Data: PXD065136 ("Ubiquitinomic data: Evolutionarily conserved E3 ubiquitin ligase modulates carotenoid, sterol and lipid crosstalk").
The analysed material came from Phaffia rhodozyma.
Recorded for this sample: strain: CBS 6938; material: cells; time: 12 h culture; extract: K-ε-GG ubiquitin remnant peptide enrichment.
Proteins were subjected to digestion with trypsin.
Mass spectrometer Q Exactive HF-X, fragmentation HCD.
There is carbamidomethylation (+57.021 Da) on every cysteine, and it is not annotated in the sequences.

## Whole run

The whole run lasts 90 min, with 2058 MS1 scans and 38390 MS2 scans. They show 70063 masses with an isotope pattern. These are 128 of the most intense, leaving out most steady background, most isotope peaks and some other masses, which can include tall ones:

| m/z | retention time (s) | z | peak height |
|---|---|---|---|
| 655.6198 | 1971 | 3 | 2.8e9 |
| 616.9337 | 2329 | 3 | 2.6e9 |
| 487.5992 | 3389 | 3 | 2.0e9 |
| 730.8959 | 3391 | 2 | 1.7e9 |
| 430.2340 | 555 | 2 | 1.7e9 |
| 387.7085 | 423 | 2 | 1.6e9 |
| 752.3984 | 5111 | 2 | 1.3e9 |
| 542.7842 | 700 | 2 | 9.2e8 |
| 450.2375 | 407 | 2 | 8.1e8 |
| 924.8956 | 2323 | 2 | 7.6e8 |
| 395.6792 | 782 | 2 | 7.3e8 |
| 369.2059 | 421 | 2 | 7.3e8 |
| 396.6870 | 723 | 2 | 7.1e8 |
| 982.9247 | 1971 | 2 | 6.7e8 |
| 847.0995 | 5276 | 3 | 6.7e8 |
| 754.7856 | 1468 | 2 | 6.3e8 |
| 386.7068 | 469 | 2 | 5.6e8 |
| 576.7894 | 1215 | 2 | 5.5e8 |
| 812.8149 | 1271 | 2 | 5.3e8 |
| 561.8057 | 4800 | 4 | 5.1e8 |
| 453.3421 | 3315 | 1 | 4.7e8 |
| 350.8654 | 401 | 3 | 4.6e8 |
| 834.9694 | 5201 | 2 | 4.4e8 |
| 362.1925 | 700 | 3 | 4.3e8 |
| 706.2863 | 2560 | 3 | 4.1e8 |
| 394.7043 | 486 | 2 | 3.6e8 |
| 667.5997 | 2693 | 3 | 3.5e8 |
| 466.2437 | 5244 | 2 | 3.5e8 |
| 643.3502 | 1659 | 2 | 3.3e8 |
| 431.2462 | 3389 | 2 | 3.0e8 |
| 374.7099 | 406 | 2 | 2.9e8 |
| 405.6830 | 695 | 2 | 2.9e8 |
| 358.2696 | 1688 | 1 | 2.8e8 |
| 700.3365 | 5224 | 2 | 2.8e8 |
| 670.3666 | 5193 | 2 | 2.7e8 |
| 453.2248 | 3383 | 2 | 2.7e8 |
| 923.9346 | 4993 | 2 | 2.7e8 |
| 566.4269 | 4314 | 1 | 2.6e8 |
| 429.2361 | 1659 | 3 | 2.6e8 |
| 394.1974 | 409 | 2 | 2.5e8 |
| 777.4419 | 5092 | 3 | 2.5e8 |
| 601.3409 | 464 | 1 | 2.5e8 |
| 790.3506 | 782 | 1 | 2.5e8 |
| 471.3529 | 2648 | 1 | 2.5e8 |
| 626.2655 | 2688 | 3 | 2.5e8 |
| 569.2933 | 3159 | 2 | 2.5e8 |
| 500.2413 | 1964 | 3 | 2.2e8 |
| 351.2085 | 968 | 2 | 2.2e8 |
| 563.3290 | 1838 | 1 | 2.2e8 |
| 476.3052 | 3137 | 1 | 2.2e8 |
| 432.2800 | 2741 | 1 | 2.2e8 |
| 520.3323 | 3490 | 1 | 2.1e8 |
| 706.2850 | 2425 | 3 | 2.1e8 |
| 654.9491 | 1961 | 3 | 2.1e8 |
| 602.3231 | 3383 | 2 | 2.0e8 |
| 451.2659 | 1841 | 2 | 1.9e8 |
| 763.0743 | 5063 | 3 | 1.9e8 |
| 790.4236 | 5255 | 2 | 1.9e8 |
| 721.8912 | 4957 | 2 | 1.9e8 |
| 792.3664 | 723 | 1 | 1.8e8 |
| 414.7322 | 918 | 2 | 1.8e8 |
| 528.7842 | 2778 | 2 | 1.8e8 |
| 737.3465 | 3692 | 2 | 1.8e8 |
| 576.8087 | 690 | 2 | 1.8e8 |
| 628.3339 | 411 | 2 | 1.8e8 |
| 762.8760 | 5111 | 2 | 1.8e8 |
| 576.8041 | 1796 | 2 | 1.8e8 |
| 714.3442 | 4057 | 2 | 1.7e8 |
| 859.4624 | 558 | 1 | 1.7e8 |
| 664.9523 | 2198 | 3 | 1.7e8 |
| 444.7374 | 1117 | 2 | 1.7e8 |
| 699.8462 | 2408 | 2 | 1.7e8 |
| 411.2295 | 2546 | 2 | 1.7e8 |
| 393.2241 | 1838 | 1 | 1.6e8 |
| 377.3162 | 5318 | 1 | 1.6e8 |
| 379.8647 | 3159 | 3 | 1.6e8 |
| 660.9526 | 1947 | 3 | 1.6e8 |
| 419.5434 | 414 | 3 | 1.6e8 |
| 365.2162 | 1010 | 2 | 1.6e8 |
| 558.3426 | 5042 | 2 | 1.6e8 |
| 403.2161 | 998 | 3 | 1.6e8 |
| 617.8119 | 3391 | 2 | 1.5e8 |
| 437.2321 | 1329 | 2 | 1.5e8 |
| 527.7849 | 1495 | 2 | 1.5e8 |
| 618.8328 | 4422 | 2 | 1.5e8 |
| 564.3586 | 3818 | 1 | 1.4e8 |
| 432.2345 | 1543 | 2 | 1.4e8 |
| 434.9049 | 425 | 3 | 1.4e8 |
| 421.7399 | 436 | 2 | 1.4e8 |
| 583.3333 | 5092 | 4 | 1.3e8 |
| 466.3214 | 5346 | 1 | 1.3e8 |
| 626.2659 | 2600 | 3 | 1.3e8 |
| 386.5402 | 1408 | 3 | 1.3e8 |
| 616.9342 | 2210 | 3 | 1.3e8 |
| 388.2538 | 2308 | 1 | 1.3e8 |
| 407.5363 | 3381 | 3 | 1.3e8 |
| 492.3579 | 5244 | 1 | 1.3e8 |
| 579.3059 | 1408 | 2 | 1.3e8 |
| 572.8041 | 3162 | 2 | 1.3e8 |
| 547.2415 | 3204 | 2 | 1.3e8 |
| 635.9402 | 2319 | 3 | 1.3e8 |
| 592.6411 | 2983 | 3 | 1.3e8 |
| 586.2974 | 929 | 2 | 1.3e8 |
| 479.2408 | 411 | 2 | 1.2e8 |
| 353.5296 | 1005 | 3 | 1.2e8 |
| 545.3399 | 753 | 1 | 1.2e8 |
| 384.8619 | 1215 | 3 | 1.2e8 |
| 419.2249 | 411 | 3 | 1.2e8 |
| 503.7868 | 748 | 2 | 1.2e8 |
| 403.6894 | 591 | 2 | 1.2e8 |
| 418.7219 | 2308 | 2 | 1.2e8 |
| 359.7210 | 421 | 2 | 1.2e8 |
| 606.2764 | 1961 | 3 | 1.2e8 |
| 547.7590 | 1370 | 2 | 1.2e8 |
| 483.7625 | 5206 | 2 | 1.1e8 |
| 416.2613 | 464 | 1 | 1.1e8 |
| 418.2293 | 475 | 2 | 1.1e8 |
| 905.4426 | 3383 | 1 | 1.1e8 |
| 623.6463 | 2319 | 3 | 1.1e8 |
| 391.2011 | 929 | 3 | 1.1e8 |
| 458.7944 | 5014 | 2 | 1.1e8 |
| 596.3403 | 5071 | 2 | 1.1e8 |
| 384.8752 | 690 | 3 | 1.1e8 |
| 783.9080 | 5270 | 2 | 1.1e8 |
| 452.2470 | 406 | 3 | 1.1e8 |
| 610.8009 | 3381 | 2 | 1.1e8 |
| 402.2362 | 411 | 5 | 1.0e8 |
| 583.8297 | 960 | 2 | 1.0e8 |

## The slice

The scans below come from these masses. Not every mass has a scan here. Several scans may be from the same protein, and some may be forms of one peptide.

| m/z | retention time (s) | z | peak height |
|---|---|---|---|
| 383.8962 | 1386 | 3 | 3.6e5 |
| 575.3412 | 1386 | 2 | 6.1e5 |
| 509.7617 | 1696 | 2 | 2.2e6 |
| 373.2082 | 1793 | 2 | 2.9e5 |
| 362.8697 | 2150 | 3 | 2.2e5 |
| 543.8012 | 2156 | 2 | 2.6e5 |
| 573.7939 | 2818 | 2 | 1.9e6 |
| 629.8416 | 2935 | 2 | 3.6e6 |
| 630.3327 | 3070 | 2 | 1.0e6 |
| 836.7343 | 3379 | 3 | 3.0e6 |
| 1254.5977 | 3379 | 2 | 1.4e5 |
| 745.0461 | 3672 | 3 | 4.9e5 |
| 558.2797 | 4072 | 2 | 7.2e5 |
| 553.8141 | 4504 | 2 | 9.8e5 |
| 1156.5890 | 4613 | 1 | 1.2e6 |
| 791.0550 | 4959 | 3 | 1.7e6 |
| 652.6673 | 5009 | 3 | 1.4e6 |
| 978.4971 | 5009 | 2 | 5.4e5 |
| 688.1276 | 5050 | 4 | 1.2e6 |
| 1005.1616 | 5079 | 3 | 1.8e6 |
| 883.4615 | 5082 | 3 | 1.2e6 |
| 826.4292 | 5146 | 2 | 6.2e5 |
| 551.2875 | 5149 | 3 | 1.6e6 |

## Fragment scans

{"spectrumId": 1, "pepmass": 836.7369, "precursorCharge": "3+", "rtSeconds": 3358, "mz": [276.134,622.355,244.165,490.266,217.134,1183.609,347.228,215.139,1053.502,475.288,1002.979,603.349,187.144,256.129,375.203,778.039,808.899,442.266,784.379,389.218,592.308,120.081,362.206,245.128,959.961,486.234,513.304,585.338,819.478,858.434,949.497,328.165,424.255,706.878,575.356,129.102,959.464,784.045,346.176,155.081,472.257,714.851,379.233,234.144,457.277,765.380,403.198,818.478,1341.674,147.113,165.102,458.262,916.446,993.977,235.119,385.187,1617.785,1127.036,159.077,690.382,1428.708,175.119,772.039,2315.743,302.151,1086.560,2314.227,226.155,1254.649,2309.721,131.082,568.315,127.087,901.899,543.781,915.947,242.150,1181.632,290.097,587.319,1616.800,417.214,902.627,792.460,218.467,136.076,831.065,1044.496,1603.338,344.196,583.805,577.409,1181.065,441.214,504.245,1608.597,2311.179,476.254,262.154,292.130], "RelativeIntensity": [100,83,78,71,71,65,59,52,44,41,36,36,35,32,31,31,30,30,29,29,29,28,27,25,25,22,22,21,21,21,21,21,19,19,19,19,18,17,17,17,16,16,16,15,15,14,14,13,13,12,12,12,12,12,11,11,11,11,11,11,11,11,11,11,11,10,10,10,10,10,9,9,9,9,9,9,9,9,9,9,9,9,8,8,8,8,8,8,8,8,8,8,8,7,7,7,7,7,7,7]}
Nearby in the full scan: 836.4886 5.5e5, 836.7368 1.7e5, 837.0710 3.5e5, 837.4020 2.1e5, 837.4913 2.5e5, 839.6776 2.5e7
Candidates:
- TGPFTSSDVSTSSAPHSSYVAPTPK: 99%
Fragment ions: 120.081 Imm-F; 129.102 y1-18; 131.082 a2; 136.076 Imm-Y; 147.113 y1; 159.077 b2; 226.155 y2-18; 244.165 y2; 256.129 b3; 290.097 internal SSD; 302.151 internal GPF; 328.165 internal PFT-18; 346.176 internal PFT; 375.203 a4; 385.187 b4-18; 403.198 b4; 424.255 y4-18; 442.266 y4; 476.254 a5; 486.234 b5-18; 504.245 b5; 513.304 y5; 543.781 y10(2+); 592.308 y11(2+); 765.380 y15(2+); 784.045 y23(3+); 784.379 y23(3+)+i; 808.899 y16(2+); 831.065 precursor-17(3+); 858.434 y17(2+); 915.947 y18(2+); 916.446 y18(2+)+i; 949.497 y9; 959.464 y19(2+); 959.961 y19(2+)+i; 993.977 y20-18(2+); 1002.979 y20(2+); 1044.496 y21-18(2+); 1053.502 y21(2+); 1086.560 y10; 1127.036 y22(2+); 1183.609 y11; 1254.649 y12; 1341.674 y13; 1428.708 y14; 1616.800 y16

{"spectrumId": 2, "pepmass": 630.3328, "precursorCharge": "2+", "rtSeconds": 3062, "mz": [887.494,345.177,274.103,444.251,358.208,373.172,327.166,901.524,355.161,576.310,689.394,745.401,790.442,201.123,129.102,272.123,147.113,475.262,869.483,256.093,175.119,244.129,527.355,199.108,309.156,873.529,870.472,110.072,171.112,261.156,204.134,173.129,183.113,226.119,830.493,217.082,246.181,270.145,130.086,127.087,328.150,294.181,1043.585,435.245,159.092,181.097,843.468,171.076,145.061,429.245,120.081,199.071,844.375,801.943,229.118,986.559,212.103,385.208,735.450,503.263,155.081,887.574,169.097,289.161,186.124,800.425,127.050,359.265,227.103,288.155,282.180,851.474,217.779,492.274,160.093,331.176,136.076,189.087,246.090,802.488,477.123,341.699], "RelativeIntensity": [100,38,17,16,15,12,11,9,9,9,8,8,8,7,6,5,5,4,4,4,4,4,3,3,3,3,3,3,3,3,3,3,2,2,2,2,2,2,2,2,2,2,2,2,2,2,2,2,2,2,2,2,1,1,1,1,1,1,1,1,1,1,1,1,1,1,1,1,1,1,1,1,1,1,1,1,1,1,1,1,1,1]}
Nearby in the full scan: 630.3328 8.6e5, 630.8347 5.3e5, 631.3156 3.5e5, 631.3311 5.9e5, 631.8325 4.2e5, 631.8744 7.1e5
Candidates:
- TN(+0.98)GVPTLTSVNR: 99%
Fragment ions: 171.112 internal PT-28; 175.119 y1; 181.097 internal PT-18; 189.087 a2; 199.071 b2-18; 199.108 internal PT; 217.082 b2; 256.093 b3-18; 270.145 internal TSV-18; 272.123 internal N(+0.98)GV; 274.103 b3; 288.155 internal TSV; 289.161 y2; 345.177 a4; 355.161 b4-18; 373.172 b4; 435.245 y8-18(2+); 444.251 y8(2+); 475.262 y4; 576.310 y5; 689.394 y6; 790.442 y7; 869.483 y8-18; 870.472 y8-17; 887.494 y8; 986.559 y9; 1043.585 y10

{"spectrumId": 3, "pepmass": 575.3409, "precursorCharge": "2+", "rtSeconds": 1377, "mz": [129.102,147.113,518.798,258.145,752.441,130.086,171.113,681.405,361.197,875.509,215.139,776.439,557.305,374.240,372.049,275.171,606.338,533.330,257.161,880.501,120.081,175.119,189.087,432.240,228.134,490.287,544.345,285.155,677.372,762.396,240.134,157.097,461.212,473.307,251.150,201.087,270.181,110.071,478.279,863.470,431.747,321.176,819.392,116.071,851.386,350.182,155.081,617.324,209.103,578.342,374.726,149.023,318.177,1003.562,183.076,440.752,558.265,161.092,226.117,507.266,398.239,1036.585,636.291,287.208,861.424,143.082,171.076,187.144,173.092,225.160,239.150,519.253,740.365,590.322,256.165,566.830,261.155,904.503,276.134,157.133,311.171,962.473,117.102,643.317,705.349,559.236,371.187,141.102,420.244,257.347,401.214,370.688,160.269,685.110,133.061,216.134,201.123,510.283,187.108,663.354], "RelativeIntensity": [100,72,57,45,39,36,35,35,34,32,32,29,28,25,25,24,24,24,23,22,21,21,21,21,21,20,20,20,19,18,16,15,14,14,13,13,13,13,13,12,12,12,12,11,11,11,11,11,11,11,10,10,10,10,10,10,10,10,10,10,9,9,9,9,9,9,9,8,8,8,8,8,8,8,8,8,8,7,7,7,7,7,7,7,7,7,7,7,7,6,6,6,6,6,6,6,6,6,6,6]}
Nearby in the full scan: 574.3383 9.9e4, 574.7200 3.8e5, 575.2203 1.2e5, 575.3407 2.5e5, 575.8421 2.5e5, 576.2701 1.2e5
Candidates:
- IGVQAHAVVQK: 99%
Fragment ions: 110.071 Imm-H; 129.102 y1-18; 130.086 y1-17; 147.113 y1; 157.097 internal GV; 171.113 b2; 209.103 internal AH; 228.134 internal VQ; 257.161 y2-18; 258.145 y2-17; 270.181 b3; 275.171 y2; 285.155 internal GVQ; 374.240 y3; 398.239 b4; 432.240 y8-17(2+); 440.752 y8(2+); 473.307 y4; 490.287 y9(2+); 510.283 y10-17(2+); 518.798 y10(2+); 544.345 y5; 566.830 precursor-17(2+); 578.342 a6; 606.338 b6; 677.372 b7; 681.405 y6; 752.441 y7; 776.439 b8; 863.470 y8-17; 875.509 b9; 880.501 y8; 1003.562 b10; 1036.585 y10

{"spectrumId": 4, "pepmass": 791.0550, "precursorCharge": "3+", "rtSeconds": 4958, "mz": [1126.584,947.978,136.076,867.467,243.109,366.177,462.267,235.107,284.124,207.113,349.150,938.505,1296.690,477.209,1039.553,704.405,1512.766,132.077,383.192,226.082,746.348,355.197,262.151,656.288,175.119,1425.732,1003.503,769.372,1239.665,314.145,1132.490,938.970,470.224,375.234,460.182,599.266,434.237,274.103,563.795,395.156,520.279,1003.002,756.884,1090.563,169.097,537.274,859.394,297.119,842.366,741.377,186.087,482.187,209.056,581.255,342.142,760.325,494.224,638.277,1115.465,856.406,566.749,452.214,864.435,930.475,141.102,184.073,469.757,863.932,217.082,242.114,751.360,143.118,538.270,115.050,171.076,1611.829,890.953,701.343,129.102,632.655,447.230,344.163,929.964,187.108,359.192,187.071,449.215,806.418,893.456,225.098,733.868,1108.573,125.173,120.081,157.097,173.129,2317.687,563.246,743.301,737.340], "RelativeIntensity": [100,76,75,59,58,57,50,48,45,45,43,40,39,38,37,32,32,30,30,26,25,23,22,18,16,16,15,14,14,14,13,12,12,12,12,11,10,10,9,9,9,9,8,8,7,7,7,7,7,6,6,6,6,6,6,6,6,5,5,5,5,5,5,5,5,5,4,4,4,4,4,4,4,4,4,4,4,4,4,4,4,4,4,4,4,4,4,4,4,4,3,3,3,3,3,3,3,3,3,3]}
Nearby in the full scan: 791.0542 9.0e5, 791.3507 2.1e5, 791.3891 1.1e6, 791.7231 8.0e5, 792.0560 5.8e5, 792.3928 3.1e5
Candidates:
- YANQPADVSEGISTAYK(+114.04)SLSR: 99%
Fragment ions: 136.076 Imm-Y; 141.102 internal PA-28; 169.097 internal PA; 175.119 y1; 186.087 internal AN; 187.071 internal AD; 187.108 internal VS; 207.113 a2; 217.082 internal SE; 235.107 b2; 243.109 internal NQ; 262.151 y2; 274.103 internal SEG; 284.124 internal PAD; 314.145 internal ANQ; 349.150 b3; 359.192 internal GIST; 375.234 y3; 383.192 internal PADV; 434.237 y6(2+); 449.215 a4; 460.182 b4-17; 462.267 y4; 469.757 y7(2+); 470.224 internal PADVS; 477.209 b4; 520.279 y8(2+); 563.795 y9(2+); 599.266 internal PADVSE; 704.405 y5; 743.301 b7-17; 756.884 y13(2+); 760.325 b7; 806.418 y14(2+); 842.366 b8-17; 859.394 b8; 863.932 y15(2+); 864.435 y15(2+)+i; 867.467 y6; 938.505 y7; 938.970 y17-18(2+); 947.978 y17(2+); 1003.002 y18-18(2+); 1003.503 y18-17(2+); 1039.553 y8; 1108.573 y9-18; 1115.465 b11-17; 1126.584 y9; 1132.490 b11; 1239.665 y10; 1296.690 y11; 1425.732 y12; 1512.766 y13; 1611.829 y14

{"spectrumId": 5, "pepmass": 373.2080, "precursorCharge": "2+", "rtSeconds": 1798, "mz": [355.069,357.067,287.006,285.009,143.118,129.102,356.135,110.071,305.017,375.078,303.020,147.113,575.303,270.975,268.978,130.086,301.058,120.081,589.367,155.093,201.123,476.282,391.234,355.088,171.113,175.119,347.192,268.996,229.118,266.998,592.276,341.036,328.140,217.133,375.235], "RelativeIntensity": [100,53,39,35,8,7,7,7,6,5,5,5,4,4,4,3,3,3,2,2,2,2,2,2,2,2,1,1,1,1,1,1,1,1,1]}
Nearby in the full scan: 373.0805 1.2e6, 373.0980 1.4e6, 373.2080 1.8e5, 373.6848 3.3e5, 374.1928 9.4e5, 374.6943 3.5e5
Candidates: unassigned

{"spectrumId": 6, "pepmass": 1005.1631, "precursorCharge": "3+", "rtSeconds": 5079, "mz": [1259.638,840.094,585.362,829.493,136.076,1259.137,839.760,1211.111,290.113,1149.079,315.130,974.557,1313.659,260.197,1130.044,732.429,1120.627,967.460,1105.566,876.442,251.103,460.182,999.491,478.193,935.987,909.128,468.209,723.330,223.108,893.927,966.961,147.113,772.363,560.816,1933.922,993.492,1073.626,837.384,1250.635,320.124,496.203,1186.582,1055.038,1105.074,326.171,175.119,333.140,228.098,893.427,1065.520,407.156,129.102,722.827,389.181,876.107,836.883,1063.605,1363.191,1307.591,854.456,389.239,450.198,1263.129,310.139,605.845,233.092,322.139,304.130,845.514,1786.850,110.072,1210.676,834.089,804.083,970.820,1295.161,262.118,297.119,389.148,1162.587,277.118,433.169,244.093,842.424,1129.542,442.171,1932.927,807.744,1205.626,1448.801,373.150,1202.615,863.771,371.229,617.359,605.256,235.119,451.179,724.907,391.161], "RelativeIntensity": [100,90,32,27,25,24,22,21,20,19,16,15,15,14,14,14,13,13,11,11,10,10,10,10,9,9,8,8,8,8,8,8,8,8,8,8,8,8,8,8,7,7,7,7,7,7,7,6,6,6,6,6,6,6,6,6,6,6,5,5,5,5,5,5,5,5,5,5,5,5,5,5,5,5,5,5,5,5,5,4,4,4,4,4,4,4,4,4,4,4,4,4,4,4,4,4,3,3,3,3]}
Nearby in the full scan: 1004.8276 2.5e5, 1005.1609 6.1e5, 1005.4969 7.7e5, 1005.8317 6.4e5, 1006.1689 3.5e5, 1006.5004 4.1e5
Candidates:
- YSSSAPPDSK(+114.04)ETYFQHVEIFPVELK with an M+1 precursor: 45%
- YSSSAPPDSK(+114.04)ETYFQ(+0.98)HVEIFPVELK: 45%
A deamidated peptide is hard to tell from a heavier isotope of the unmodified one.
Fragment ions (best match): 110.072 Imm-H; 129.102 y1-18; 136.076 Imm-Y; 147.113 y1; 223.108 a2; 233.092 b2-18; 251.103 b2; 260.197 y2; 310.139 a3; 320.124 b3-18; 326.171 internal PVE; 333.140 internal SSSA; 371.229 y3-18; 389.239 y3; 407.156 b4-18; 468.209 a5; 478.193 b5-18; 496.203 b5; 585.362 y5; 605.845 y10(2+); 732.429 y6; 845.514 y7; 974.557 y8; 1073.626 y9; 1210.676 y10; 1259.137 y20(2+); 1259.638 y20(2+)+i

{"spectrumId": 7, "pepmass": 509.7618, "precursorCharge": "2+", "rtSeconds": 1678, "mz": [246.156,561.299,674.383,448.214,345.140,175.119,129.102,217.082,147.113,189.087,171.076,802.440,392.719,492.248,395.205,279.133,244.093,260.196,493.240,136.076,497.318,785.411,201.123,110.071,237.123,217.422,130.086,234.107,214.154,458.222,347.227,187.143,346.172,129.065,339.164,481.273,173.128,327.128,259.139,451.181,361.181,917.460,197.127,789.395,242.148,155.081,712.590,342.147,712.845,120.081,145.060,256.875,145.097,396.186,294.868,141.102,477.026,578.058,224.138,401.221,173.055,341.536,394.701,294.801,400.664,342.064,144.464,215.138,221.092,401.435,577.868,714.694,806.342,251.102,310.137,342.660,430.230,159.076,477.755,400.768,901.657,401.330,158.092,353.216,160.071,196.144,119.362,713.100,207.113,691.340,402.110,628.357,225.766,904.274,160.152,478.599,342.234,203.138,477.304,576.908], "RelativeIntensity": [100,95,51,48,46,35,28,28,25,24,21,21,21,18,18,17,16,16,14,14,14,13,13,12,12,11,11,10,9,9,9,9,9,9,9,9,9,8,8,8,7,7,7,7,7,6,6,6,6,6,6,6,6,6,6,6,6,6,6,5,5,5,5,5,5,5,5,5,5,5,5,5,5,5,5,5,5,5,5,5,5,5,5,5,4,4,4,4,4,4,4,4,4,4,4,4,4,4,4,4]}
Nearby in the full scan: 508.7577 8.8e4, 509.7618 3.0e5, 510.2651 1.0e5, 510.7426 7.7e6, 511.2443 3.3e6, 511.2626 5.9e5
Candidates:
- TDQIISDAR: 99%
Fragment ions: 158.092 y1-17; 173.128 internal IS-28; 175.119 y1; 189.087 a2; 201.123 internal IS; 214.154 internal QI-28; 217.082 b2; 242.148 internal QI; 244.093 internal DQ; 246.156 y2; 327.128 b3-18; 345.140 b3; 361.181 y3; 392.719 y7-18(2+); 430.230 a4; 448.214 y4; 458.222 b4; 561.299 y5; 674.383 y6; 785.411 y7-17; 802.440 y7; 917.460 y8

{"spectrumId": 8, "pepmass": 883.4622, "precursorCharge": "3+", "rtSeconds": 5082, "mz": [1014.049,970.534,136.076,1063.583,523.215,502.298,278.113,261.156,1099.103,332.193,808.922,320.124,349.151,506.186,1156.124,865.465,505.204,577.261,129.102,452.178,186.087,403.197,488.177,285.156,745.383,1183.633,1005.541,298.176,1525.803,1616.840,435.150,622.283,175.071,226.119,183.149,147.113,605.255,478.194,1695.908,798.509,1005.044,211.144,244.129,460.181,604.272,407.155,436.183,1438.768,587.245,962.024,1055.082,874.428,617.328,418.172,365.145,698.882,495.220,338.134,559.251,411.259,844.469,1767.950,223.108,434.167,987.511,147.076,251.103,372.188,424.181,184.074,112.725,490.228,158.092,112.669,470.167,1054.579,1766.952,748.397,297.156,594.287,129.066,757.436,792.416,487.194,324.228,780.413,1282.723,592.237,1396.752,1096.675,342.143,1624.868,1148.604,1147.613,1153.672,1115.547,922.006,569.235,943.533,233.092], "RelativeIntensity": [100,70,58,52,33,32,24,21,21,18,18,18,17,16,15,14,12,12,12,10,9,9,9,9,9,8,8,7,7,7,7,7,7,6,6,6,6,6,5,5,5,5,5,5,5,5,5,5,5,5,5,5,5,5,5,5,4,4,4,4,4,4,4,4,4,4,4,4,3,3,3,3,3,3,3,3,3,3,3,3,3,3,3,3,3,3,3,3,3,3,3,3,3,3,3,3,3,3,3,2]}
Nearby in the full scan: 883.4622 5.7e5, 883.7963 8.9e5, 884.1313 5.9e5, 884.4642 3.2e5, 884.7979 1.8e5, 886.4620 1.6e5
Candidates:
- SSYNAVSPILGYGRPVIEGADGLANK: 99%
Fragment ions: 129.066 internal GA; 129.102 y1-18; 136.076 Imm-Y; 147.076 a2; 147.113 y1; 158.092 internal NA-28; 175.071 b2; 183.149 internal PI-28; 186.087 internal NA; 211.144 internal PI; 223.108 internal SY-28; 233.092 internal SY-18; 244.129 y2-17; 251.103 internal SY; 261.156 y2; 278.113 internal YN; 285.156 internal NAV; 298.176 internal SPI; 320.124 b3-18; 324.228 internal PIL; 332.193 y3; 338.134 b3; 349.151 internal YNA; 365.145 internal SYN; 372.188 internal NAVS; 411.259 internal SPIL; 424.181 a4; 434.167 b4-18; 435.150 b4-17; 436.183 internal SYNA; 452.178 b4; 495.220 a5; 502.298 y5; 505.204 b5-18; 506.186 b5-17; 523.215 b5; 594.287 a6; 604.272 b6-18; 605.255 b6-17; 617.328 y6; 622.283 b6; 698.882 y14(2+); 745.383 y8; 780.413 y15(2+); 808.922 y16(2+); 865.465 y17(2+); 874.428 y9; 922.006 y18(2+); 962.024 y19-17(2+); 970.534 y19(2+); 987.511 y10; 1005.044 y20-18(2+); 1005.541 y20-17(2+); 1014.049 y20(2+); 1054.579 y21-18(2+); 1055.082 y21-18(2+)+i; 1063.583 y21(2+); 1099.103 y22(2+); 1147.613 y23-17(2+); 1156.124 y23(2+); 1183.633 y12; 1396.752 y14; 1616.840 y16

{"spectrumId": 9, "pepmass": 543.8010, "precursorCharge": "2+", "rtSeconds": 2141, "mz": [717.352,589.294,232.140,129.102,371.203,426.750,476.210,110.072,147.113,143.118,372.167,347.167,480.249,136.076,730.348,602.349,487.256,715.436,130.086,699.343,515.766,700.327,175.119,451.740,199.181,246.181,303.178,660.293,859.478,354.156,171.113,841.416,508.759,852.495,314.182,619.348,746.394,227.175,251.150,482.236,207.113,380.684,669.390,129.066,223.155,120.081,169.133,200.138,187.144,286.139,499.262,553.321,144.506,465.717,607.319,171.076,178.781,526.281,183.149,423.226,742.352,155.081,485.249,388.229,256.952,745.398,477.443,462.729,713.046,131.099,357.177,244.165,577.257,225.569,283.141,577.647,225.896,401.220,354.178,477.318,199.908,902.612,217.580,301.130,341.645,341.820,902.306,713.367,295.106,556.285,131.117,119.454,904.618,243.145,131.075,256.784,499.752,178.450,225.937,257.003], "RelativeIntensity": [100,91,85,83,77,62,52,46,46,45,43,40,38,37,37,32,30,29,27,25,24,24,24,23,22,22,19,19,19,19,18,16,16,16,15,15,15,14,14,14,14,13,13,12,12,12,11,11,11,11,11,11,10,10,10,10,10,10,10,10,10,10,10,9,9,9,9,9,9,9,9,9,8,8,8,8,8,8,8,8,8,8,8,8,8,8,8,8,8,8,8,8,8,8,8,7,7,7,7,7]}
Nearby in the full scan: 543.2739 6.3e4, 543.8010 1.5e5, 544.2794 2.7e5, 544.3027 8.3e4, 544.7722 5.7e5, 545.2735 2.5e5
Candidates:
- AYHLAEGVVK: 99%
Fragment ions: 110.072 Imm-H; 129.102 y1-18; 130.086 y1-17; 136.076 Imm-Y; 147.113 y1; 207.113 a2; 246.181 y2; 286.139 internal EGV; 354.156 b3-18; 357.177 internal AEGV; 372.167 b3; 426.750 y8(2+); 485.249 b4; 556.285 b5; 602.349 y6; 715.436 y7; 742.352 b7; 841.416 b8; 852.495 y8

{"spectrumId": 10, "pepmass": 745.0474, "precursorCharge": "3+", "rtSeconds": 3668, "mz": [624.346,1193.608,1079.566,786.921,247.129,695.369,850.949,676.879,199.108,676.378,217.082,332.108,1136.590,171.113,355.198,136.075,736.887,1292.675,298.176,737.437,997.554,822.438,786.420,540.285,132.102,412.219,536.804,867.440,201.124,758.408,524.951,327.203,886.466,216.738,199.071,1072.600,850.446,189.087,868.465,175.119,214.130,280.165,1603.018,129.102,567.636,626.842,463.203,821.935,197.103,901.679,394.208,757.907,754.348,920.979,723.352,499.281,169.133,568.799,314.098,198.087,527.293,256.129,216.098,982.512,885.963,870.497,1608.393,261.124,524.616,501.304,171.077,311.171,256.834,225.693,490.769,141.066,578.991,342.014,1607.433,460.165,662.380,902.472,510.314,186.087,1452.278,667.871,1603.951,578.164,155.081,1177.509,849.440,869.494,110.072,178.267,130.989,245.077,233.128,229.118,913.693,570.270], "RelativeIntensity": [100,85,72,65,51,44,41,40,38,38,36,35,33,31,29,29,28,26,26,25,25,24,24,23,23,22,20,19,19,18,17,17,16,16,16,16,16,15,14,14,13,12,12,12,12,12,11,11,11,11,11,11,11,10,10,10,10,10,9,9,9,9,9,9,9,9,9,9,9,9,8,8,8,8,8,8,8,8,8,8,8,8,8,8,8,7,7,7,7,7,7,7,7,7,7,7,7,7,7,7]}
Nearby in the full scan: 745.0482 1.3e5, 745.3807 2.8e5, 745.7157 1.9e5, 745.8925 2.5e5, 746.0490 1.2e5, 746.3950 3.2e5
Candidates:
- GRPAKPYVQPTGVYGAGASEDL: 99%
Fragment ions: 132.102 y1; 136.075 Imm-Y; 186.087 internal GAG; 197.103 b2-17; 198.087 internal GAS-18; 214.130 b2; 216.098 internal GAS; 229.118 y2-18; 247.129 y2; 256.129 internal PTG; 314.098 internal SED-18; 332.108 internal SED; 463.203 y4; 490.769 b9-17(2+); 499.281 b9(2+); 510.314 b5; 626.842 b12(2+); 676.378 b13(2+); 676.879 b13(2+)+i; 757.907 b14(2+); 758.408 b14(2+)+i; 786.420 b15(2+); 821.935 b16(2+); 850.446 b17(2+); 869.494 b8; 885.963 b18(2+); 886.466 b18(2+)+i; 997.554 b9
Probable co-eluting peptide: TPVGGPGGMLPPTGPR (2+, m/z 745.89): 175.119 y1; 199.108 b2; 298.176 b3; 355.198 b4; 412.219 b5; 527.293 y5; 624.346 y6; 867.440 b10; 868.465 y8; 982.512 y10; 1079.566 y11; 1136.590 y12; 1193.608 y13; 1292.675 y14

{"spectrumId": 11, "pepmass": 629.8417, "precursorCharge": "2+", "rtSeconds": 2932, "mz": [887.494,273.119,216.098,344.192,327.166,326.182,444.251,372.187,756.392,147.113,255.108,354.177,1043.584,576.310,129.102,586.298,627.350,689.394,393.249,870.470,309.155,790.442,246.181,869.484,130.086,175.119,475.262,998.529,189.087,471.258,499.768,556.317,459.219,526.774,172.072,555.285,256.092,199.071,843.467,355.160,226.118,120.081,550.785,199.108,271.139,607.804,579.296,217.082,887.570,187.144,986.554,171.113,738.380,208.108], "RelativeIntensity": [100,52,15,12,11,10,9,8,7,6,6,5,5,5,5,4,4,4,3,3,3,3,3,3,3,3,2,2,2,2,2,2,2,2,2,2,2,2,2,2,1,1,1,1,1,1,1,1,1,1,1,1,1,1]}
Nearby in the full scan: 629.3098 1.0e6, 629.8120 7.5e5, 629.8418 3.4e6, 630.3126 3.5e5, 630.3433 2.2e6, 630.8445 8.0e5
Compared with scan 2, this peptide measures about 0.98 Da lighter. The peaks in common include scan 2's y4, y5, y6, y7, y8, y8(2+), y9 and y10. Moved by the same mass: that scan's b2 to 216.098, b3 to 273.119, b4 to 372.187.
Candidates:
- TNGVPTLTSVNR: 99%
Fragment ions: 171.113 internal PT-28; 172.072 internal NG; 175.119 y1; 189.087 internal TS; 199.071 b2-17; 199.108 internal PT; 216.098 b2; 255.108 b3-18; 256.092 b3-17; 271.139 internal NGV; 273.119 b3; 344.192 a4; 354.177 b4-18; 355.160 b4-17; 372.187 b4; 444.251 y8(2+); 475.262 y4; 576.310 y5; 689.394 y6; 790.442 y7; 869.484 y8-18; 870.470 y8-17; 887.494 y8; 986.554 y9; 1043.584 y10

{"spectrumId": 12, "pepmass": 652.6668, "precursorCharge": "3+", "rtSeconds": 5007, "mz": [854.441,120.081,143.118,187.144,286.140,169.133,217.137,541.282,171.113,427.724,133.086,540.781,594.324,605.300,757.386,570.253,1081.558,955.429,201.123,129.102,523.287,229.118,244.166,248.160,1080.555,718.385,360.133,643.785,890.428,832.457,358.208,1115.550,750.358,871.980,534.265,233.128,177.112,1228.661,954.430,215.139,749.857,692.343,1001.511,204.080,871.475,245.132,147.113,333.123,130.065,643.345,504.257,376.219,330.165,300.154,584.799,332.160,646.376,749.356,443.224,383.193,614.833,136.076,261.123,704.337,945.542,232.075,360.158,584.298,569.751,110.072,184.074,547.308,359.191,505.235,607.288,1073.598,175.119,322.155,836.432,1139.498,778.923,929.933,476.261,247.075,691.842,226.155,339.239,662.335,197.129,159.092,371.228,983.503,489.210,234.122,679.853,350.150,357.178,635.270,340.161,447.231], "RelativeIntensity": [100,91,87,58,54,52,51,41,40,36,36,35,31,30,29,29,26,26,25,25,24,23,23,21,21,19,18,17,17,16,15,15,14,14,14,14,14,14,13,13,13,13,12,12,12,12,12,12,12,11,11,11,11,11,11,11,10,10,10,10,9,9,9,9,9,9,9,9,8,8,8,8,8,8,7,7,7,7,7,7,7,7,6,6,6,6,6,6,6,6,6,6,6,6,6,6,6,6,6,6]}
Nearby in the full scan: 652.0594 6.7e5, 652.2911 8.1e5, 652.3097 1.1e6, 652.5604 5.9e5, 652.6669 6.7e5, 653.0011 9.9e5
Candidates:
- GLDLAEK(+114.04)NFPYAFQTK: 99%
Fragment ions: 120.081 Imm-F; 129.102 y1-18; 136.076 Imm-Y; 143.118 a2; 147.113 y1; 171.113 b2; 248.160 y2; 286.140 b3; 300.154 internal DLA; 332.160 internal PYA; 358.208 y3-18; 359.191 y3-17; 376.219 y3; 427.724 y7(2+); 443.224 internal AEK(+114.04); 504.257 internal K(+114.04)NF; 523.287 y4; 594.324 y5; 607.288 internal PYAFQ; 757.386 y6; 836.432 y7-18; 854.441 y7; 983.503 y8-18; 1001.511 y8; 1115.550 y9

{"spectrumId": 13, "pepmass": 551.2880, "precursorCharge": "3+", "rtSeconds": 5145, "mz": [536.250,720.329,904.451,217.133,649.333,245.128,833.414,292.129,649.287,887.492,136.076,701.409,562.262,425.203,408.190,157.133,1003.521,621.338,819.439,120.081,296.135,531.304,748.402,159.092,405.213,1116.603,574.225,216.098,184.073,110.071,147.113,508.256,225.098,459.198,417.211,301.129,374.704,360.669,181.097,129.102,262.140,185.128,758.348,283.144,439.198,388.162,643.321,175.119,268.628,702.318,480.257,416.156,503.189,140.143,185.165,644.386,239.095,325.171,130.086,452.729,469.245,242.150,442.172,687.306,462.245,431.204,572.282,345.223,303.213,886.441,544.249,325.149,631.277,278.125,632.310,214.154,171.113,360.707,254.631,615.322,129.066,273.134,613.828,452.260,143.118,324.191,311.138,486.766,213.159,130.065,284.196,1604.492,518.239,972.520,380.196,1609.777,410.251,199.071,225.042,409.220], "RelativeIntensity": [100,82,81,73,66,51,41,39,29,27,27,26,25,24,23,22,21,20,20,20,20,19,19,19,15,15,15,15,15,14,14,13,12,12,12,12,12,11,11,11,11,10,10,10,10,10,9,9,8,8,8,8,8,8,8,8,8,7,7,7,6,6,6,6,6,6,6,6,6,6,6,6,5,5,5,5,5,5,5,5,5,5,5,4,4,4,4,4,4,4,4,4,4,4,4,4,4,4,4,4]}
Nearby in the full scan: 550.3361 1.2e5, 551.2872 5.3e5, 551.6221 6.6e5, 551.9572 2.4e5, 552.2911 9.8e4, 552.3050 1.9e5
Candidates:
- PFYQLVAIASHYDK: 99%
Fragment ions: 110.071 Imm-H; 120.081 Imm-F; 129.102 y1-18; 130.086 y1-17; 136.076 Imm-Y; 143.118 internal VA-28; 147.113 y1; 157.133 internal AI-28; 171.113 internal VA; 185.128 internal AI; 185.165 internal LV-28; 213.159 internal LV; 214.154 internal QL-28; 217.133 a2; 225.098 internal SH; 242.150 internal QL; 245.128 b2; 262.140 y2; 273.134 internal HY-28; 278.125 internal ASH-18; 283.144 internal FY-28; 284.196 internal LVA; 292.129 internal YQ; 296.135 internal ASH; 301.129 internal HY; 311.138 internal FY; 325.149 y5(2+); 360.669 y6(2+); 380.196 a3; 388.162 internal SHY; 405.213 internal YQL; 408.190 b3; 409.220 internal IASH; 416.156 internal HYD; 417.211 y7(2+); 425.203 y3; 439.198 internal FYQ; 452.729 y8(2+); 503.189 internal SHYD; 508.256 a4; 518.239 b4-18; 536.250 b4; 544.249 y4-18; 562.262 y4; 613.828 y11-18(2+); 621.338 a5; 631.277 y5-18; 632.310 b5-17; 649.287 y5; 649.333 b5; 702.318 y6-18; 720.329 y6; 748.402 b6; 819.439 b7; 833.414 y7; 886.441 y8-18; 904.451 y8; 1003.521 y9; 1116.603 y10
Probable co-eluting peptide: TNWGIWGIR (2+, m/z 551.79): 175.119 y1; 216.098 b2; 345.223 y3; 459.198 b4; 531.304 y4; 572.282 b5; 644.386 y5; 701.409 y6; 887.492 y7

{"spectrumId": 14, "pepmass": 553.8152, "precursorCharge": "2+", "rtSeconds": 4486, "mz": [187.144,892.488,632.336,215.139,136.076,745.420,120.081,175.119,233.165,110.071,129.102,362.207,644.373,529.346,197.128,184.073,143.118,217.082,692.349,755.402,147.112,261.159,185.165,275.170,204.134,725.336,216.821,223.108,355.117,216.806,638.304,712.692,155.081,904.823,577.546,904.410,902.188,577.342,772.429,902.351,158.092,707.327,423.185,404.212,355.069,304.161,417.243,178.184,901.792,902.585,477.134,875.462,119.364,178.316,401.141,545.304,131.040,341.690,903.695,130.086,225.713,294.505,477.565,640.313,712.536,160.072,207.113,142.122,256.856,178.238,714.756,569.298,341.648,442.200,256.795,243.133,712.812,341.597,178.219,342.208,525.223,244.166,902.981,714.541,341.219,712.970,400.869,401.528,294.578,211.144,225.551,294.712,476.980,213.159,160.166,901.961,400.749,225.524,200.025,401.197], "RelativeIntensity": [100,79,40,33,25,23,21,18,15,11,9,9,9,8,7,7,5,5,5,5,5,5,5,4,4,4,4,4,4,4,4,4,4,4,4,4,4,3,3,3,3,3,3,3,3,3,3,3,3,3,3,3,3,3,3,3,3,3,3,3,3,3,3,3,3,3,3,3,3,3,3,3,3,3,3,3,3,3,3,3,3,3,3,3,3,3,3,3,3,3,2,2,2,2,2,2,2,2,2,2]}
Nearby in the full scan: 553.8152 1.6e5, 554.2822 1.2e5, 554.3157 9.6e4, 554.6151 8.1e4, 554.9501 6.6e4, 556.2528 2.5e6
Candidates:
- TIFLSQIER: 99%
Fragment ions: 120.081 Imm-F; 158.092 y1-17; 175.119 y1; 187.144 a2; 197.128 b2-18; 215.139 b2; 233.165 internal IF-28; 243.133 internal IE; 261.159 internal IF; 304.161 y2; 362.207 b3; 417.243 y3; 545.304 y4; 632.336 y5; 745.420 y6; 875.462 y7-17; 892.488 y7

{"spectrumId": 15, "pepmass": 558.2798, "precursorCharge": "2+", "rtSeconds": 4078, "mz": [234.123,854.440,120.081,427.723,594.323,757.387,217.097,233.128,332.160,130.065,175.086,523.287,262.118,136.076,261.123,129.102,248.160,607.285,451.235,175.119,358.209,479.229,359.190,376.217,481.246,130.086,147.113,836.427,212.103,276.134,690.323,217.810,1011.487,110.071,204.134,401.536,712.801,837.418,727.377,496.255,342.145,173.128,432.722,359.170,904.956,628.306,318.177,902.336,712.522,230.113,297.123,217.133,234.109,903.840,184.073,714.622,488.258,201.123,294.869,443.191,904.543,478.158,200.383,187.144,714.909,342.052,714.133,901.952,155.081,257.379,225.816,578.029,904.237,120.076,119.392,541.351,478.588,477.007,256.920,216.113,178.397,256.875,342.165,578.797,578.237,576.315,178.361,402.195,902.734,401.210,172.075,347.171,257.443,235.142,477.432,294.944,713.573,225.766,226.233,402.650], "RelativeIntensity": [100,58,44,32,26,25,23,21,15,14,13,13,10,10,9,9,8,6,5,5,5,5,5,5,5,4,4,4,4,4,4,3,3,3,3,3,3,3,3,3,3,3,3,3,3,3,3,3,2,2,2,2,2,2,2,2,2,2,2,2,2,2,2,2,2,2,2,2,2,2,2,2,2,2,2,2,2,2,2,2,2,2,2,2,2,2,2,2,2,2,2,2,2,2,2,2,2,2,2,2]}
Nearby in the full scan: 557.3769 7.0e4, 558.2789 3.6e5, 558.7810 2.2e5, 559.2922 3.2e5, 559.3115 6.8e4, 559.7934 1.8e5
Relative to scan 12, this peptide measures about 840.43 Da lighter. Shared peaks include that scan's y1, y2, y3, y4, y5, y6, y7 and y7(2+).
Candidates:
- NFPYAFQTK: 99%
Fragment ions: 120.081 Imm-F; 129.102 y1-18; 130.086 y1-17; 136.076 Imm-Y; 147.113 y1; 212.103 internal QT-18; 230.113 internal QT; 233.128 internal PY-28; 234.123 a2; 248.160 y2; 261.123 internal PY; 262.118 b2; 276.134 internal FQ; 332.160 internal PYA; 342.145 b3-17; 347.171 internal AFQ; 358.209 y3-18; 359.170 b3; 359.190 y3-17; 376.217 y3; 427.723 y7(2+); 479.229 internal FPYA; 523.287 y4; 576.315 y5-18; 594.323 y5; 607.285 internal PYAFQ; 757.387 y6; 836.427 y7-18; 837.418 y7-17; 854.440 y7

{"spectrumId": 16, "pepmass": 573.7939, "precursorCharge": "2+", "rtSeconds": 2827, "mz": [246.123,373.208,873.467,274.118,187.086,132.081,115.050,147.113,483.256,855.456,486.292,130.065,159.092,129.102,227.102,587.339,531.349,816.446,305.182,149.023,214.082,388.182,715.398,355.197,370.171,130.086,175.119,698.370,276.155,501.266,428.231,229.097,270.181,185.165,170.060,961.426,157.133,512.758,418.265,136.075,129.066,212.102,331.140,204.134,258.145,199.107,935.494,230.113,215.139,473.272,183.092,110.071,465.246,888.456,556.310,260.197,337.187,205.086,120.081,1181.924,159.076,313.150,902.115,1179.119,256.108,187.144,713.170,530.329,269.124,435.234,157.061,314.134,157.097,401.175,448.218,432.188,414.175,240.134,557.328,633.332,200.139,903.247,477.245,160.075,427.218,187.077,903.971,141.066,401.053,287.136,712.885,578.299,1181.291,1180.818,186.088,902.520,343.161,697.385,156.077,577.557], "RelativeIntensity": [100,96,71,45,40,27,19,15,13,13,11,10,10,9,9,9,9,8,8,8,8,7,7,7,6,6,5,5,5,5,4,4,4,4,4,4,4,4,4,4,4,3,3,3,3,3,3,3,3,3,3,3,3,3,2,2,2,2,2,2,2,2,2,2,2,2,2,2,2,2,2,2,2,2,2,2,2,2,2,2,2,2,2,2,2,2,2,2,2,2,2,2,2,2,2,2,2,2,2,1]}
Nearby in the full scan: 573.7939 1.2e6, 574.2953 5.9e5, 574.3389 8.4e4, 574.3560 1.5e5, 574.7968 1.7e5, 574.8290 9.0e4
Candidates:
- SWGTQTLPEK: 99%
Fragment ions: 129.102 y1-18; 130.086 y1-17; 141.066 internal GT-18; 147.113 y1; 159.076 internal GT; 159.092 Imm-W; 187.144 internal TL-28; 199.107 internal PE-28; 212.102 internal TQ-18; 215.139 internal TL; 227.102 internal PE; 230.113 internal TQ; 246.123 a2; 256.108 b2-18; 258.145 y2-18; 269.124 internal GTQ-18; 274.118 b2; 276.155 y2; 287.136 internal GTQ; 331.140 b3; 355.197 y3-18; 373.208 y3; 388.182 internal GTQT; 414.175 b4-18; 428.231 y8-18(2+); 432.188 b4; 486.292 y4; 587.339 y5; 697.385 y6-18; 698.370 y6-17; 715.398 y6; 816.446 y7; 855.456 y8-18; 873.467 y8

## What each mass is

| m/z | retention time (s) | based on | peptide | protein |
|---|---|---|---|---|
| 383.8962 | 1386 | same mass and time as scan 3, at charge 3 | IGVQAHAVVQK | Perilipin (A0A0F7SR49) |
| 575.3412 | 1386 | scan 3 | IGVQAHAVVQK | Perilipin (A0A0F7SR49) |
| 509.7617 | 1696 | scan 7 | TDQIISDAR | Perilipin (A0A0F7SR49) |
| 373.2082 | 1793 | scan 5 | no label | - |
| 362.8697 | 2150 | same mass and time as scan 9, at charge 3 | AYHLAEGVVK | Perilipin (A0A0F7SR49) |
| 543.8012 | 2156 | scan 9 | AYHLAEGVVK | Perilipin (A0A0F7SR49) |
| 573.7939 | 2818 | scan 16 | SWGTQTLPEK | Mitochondrial ribosomal protein MRP17 (A0A0F7SJV9) |
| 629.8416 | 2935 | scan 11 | TNGVPTLTSVNR | Perilipin (A0A0F7SR49) |
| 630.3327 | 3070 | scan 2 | TN(+0.98)GVPTLTSVNR | Perilipin (A0A0F7SR49) |
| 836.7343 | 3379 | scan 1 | TGPFTSSDVSTSSAPHSSYVAPTPK | Mitochondrial ribosomal protein MRP17 (A0A0F7SJV9) |
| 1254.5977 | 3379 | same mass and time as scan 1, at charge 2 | TGPFTSSDVSTSSAPHSSYVAPTPK | Mitochondrial ribosomal protein MRP17 (A0A0F7SJV9) |
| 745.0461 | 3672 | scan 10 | GRPAKPYVQPTGVYGAGASEDL | Mitochondrial ribosomal protein MRP17 (A0A0F7SJV9) |
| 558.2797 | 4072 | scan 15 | NFPYAFQTK | Perilipin (A0A0F7SR49) |
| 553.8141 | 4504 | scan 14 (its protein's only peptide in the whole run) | TIFLSQIER | Uncharacterized protein (A0A0F7SR33) (rests on one peptide) |
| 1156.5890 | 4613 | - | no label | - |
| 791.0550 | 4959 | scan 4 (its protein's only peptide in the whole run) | YANQPADVSEGISTAYK(+114.04)SLSR | Autophagy-related protein 2 (A0A0F7SNN9) (rests on one peptide) |
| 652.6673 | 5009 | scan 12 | GLDLAEK(+114.04)NFPYAFQTK | Perilipin (A0A0F7SR49) |
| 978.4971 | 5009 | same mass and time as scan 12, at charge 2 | GLDLAEK(+114.04)NFPYAFQTK | Perilipin (A0A0F7SR49) |
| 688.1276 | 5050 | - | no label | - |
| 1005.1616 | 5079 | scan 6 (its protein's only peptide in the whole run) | YSSSAPPDSK(+114.04)ETYFQHVEIFPVELK with an M+1 precursor (uncertain) | Autophagy-related protein 2 (A0A0F7SNN9) (rests on one peptide) |
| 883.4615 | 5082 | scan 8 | SSYNAVSPILGYGRPVIEGADGLANK | Perilipin (A0A0F7SR49) |
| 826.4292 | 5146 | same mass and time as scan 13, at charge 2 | PFYQLVAIASHYDK | Mitochondrial ribosomal protein MRP17 (A0A0F7SJV9) |
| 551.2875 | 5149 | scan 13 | PFYQLVAIASHYDK | Mitochondrial ribosomal protein MRP17 (A0A0F7SJV9) |

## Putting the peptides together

- Scans 1, 10, 13 and 16: 4 peptides of Mitochondrial ribosomal protein MRP17 (A0A0F7SJV9, Phaffia rhodozyma). These scans cover residues 2-15, 42-51, 130-154 and 163-184 of its 184 residues.
- Scans 2, 3, 7, 8, 9, 11, 12 and 15: 7 peptides of Perilipin (A0A0F7SR49, Phaffia rhodozyma). These scans cover residues 11-22, 49-109 and 127-137 of its 286 residues.
- Scans 4 and 6: 2 peptides of Autophagy-related protein 2 (A0A0F7SNN9, Phaffia rhodozyma). These scans cover residues 1750-1774 and 1956-1976 of its 2055 residues.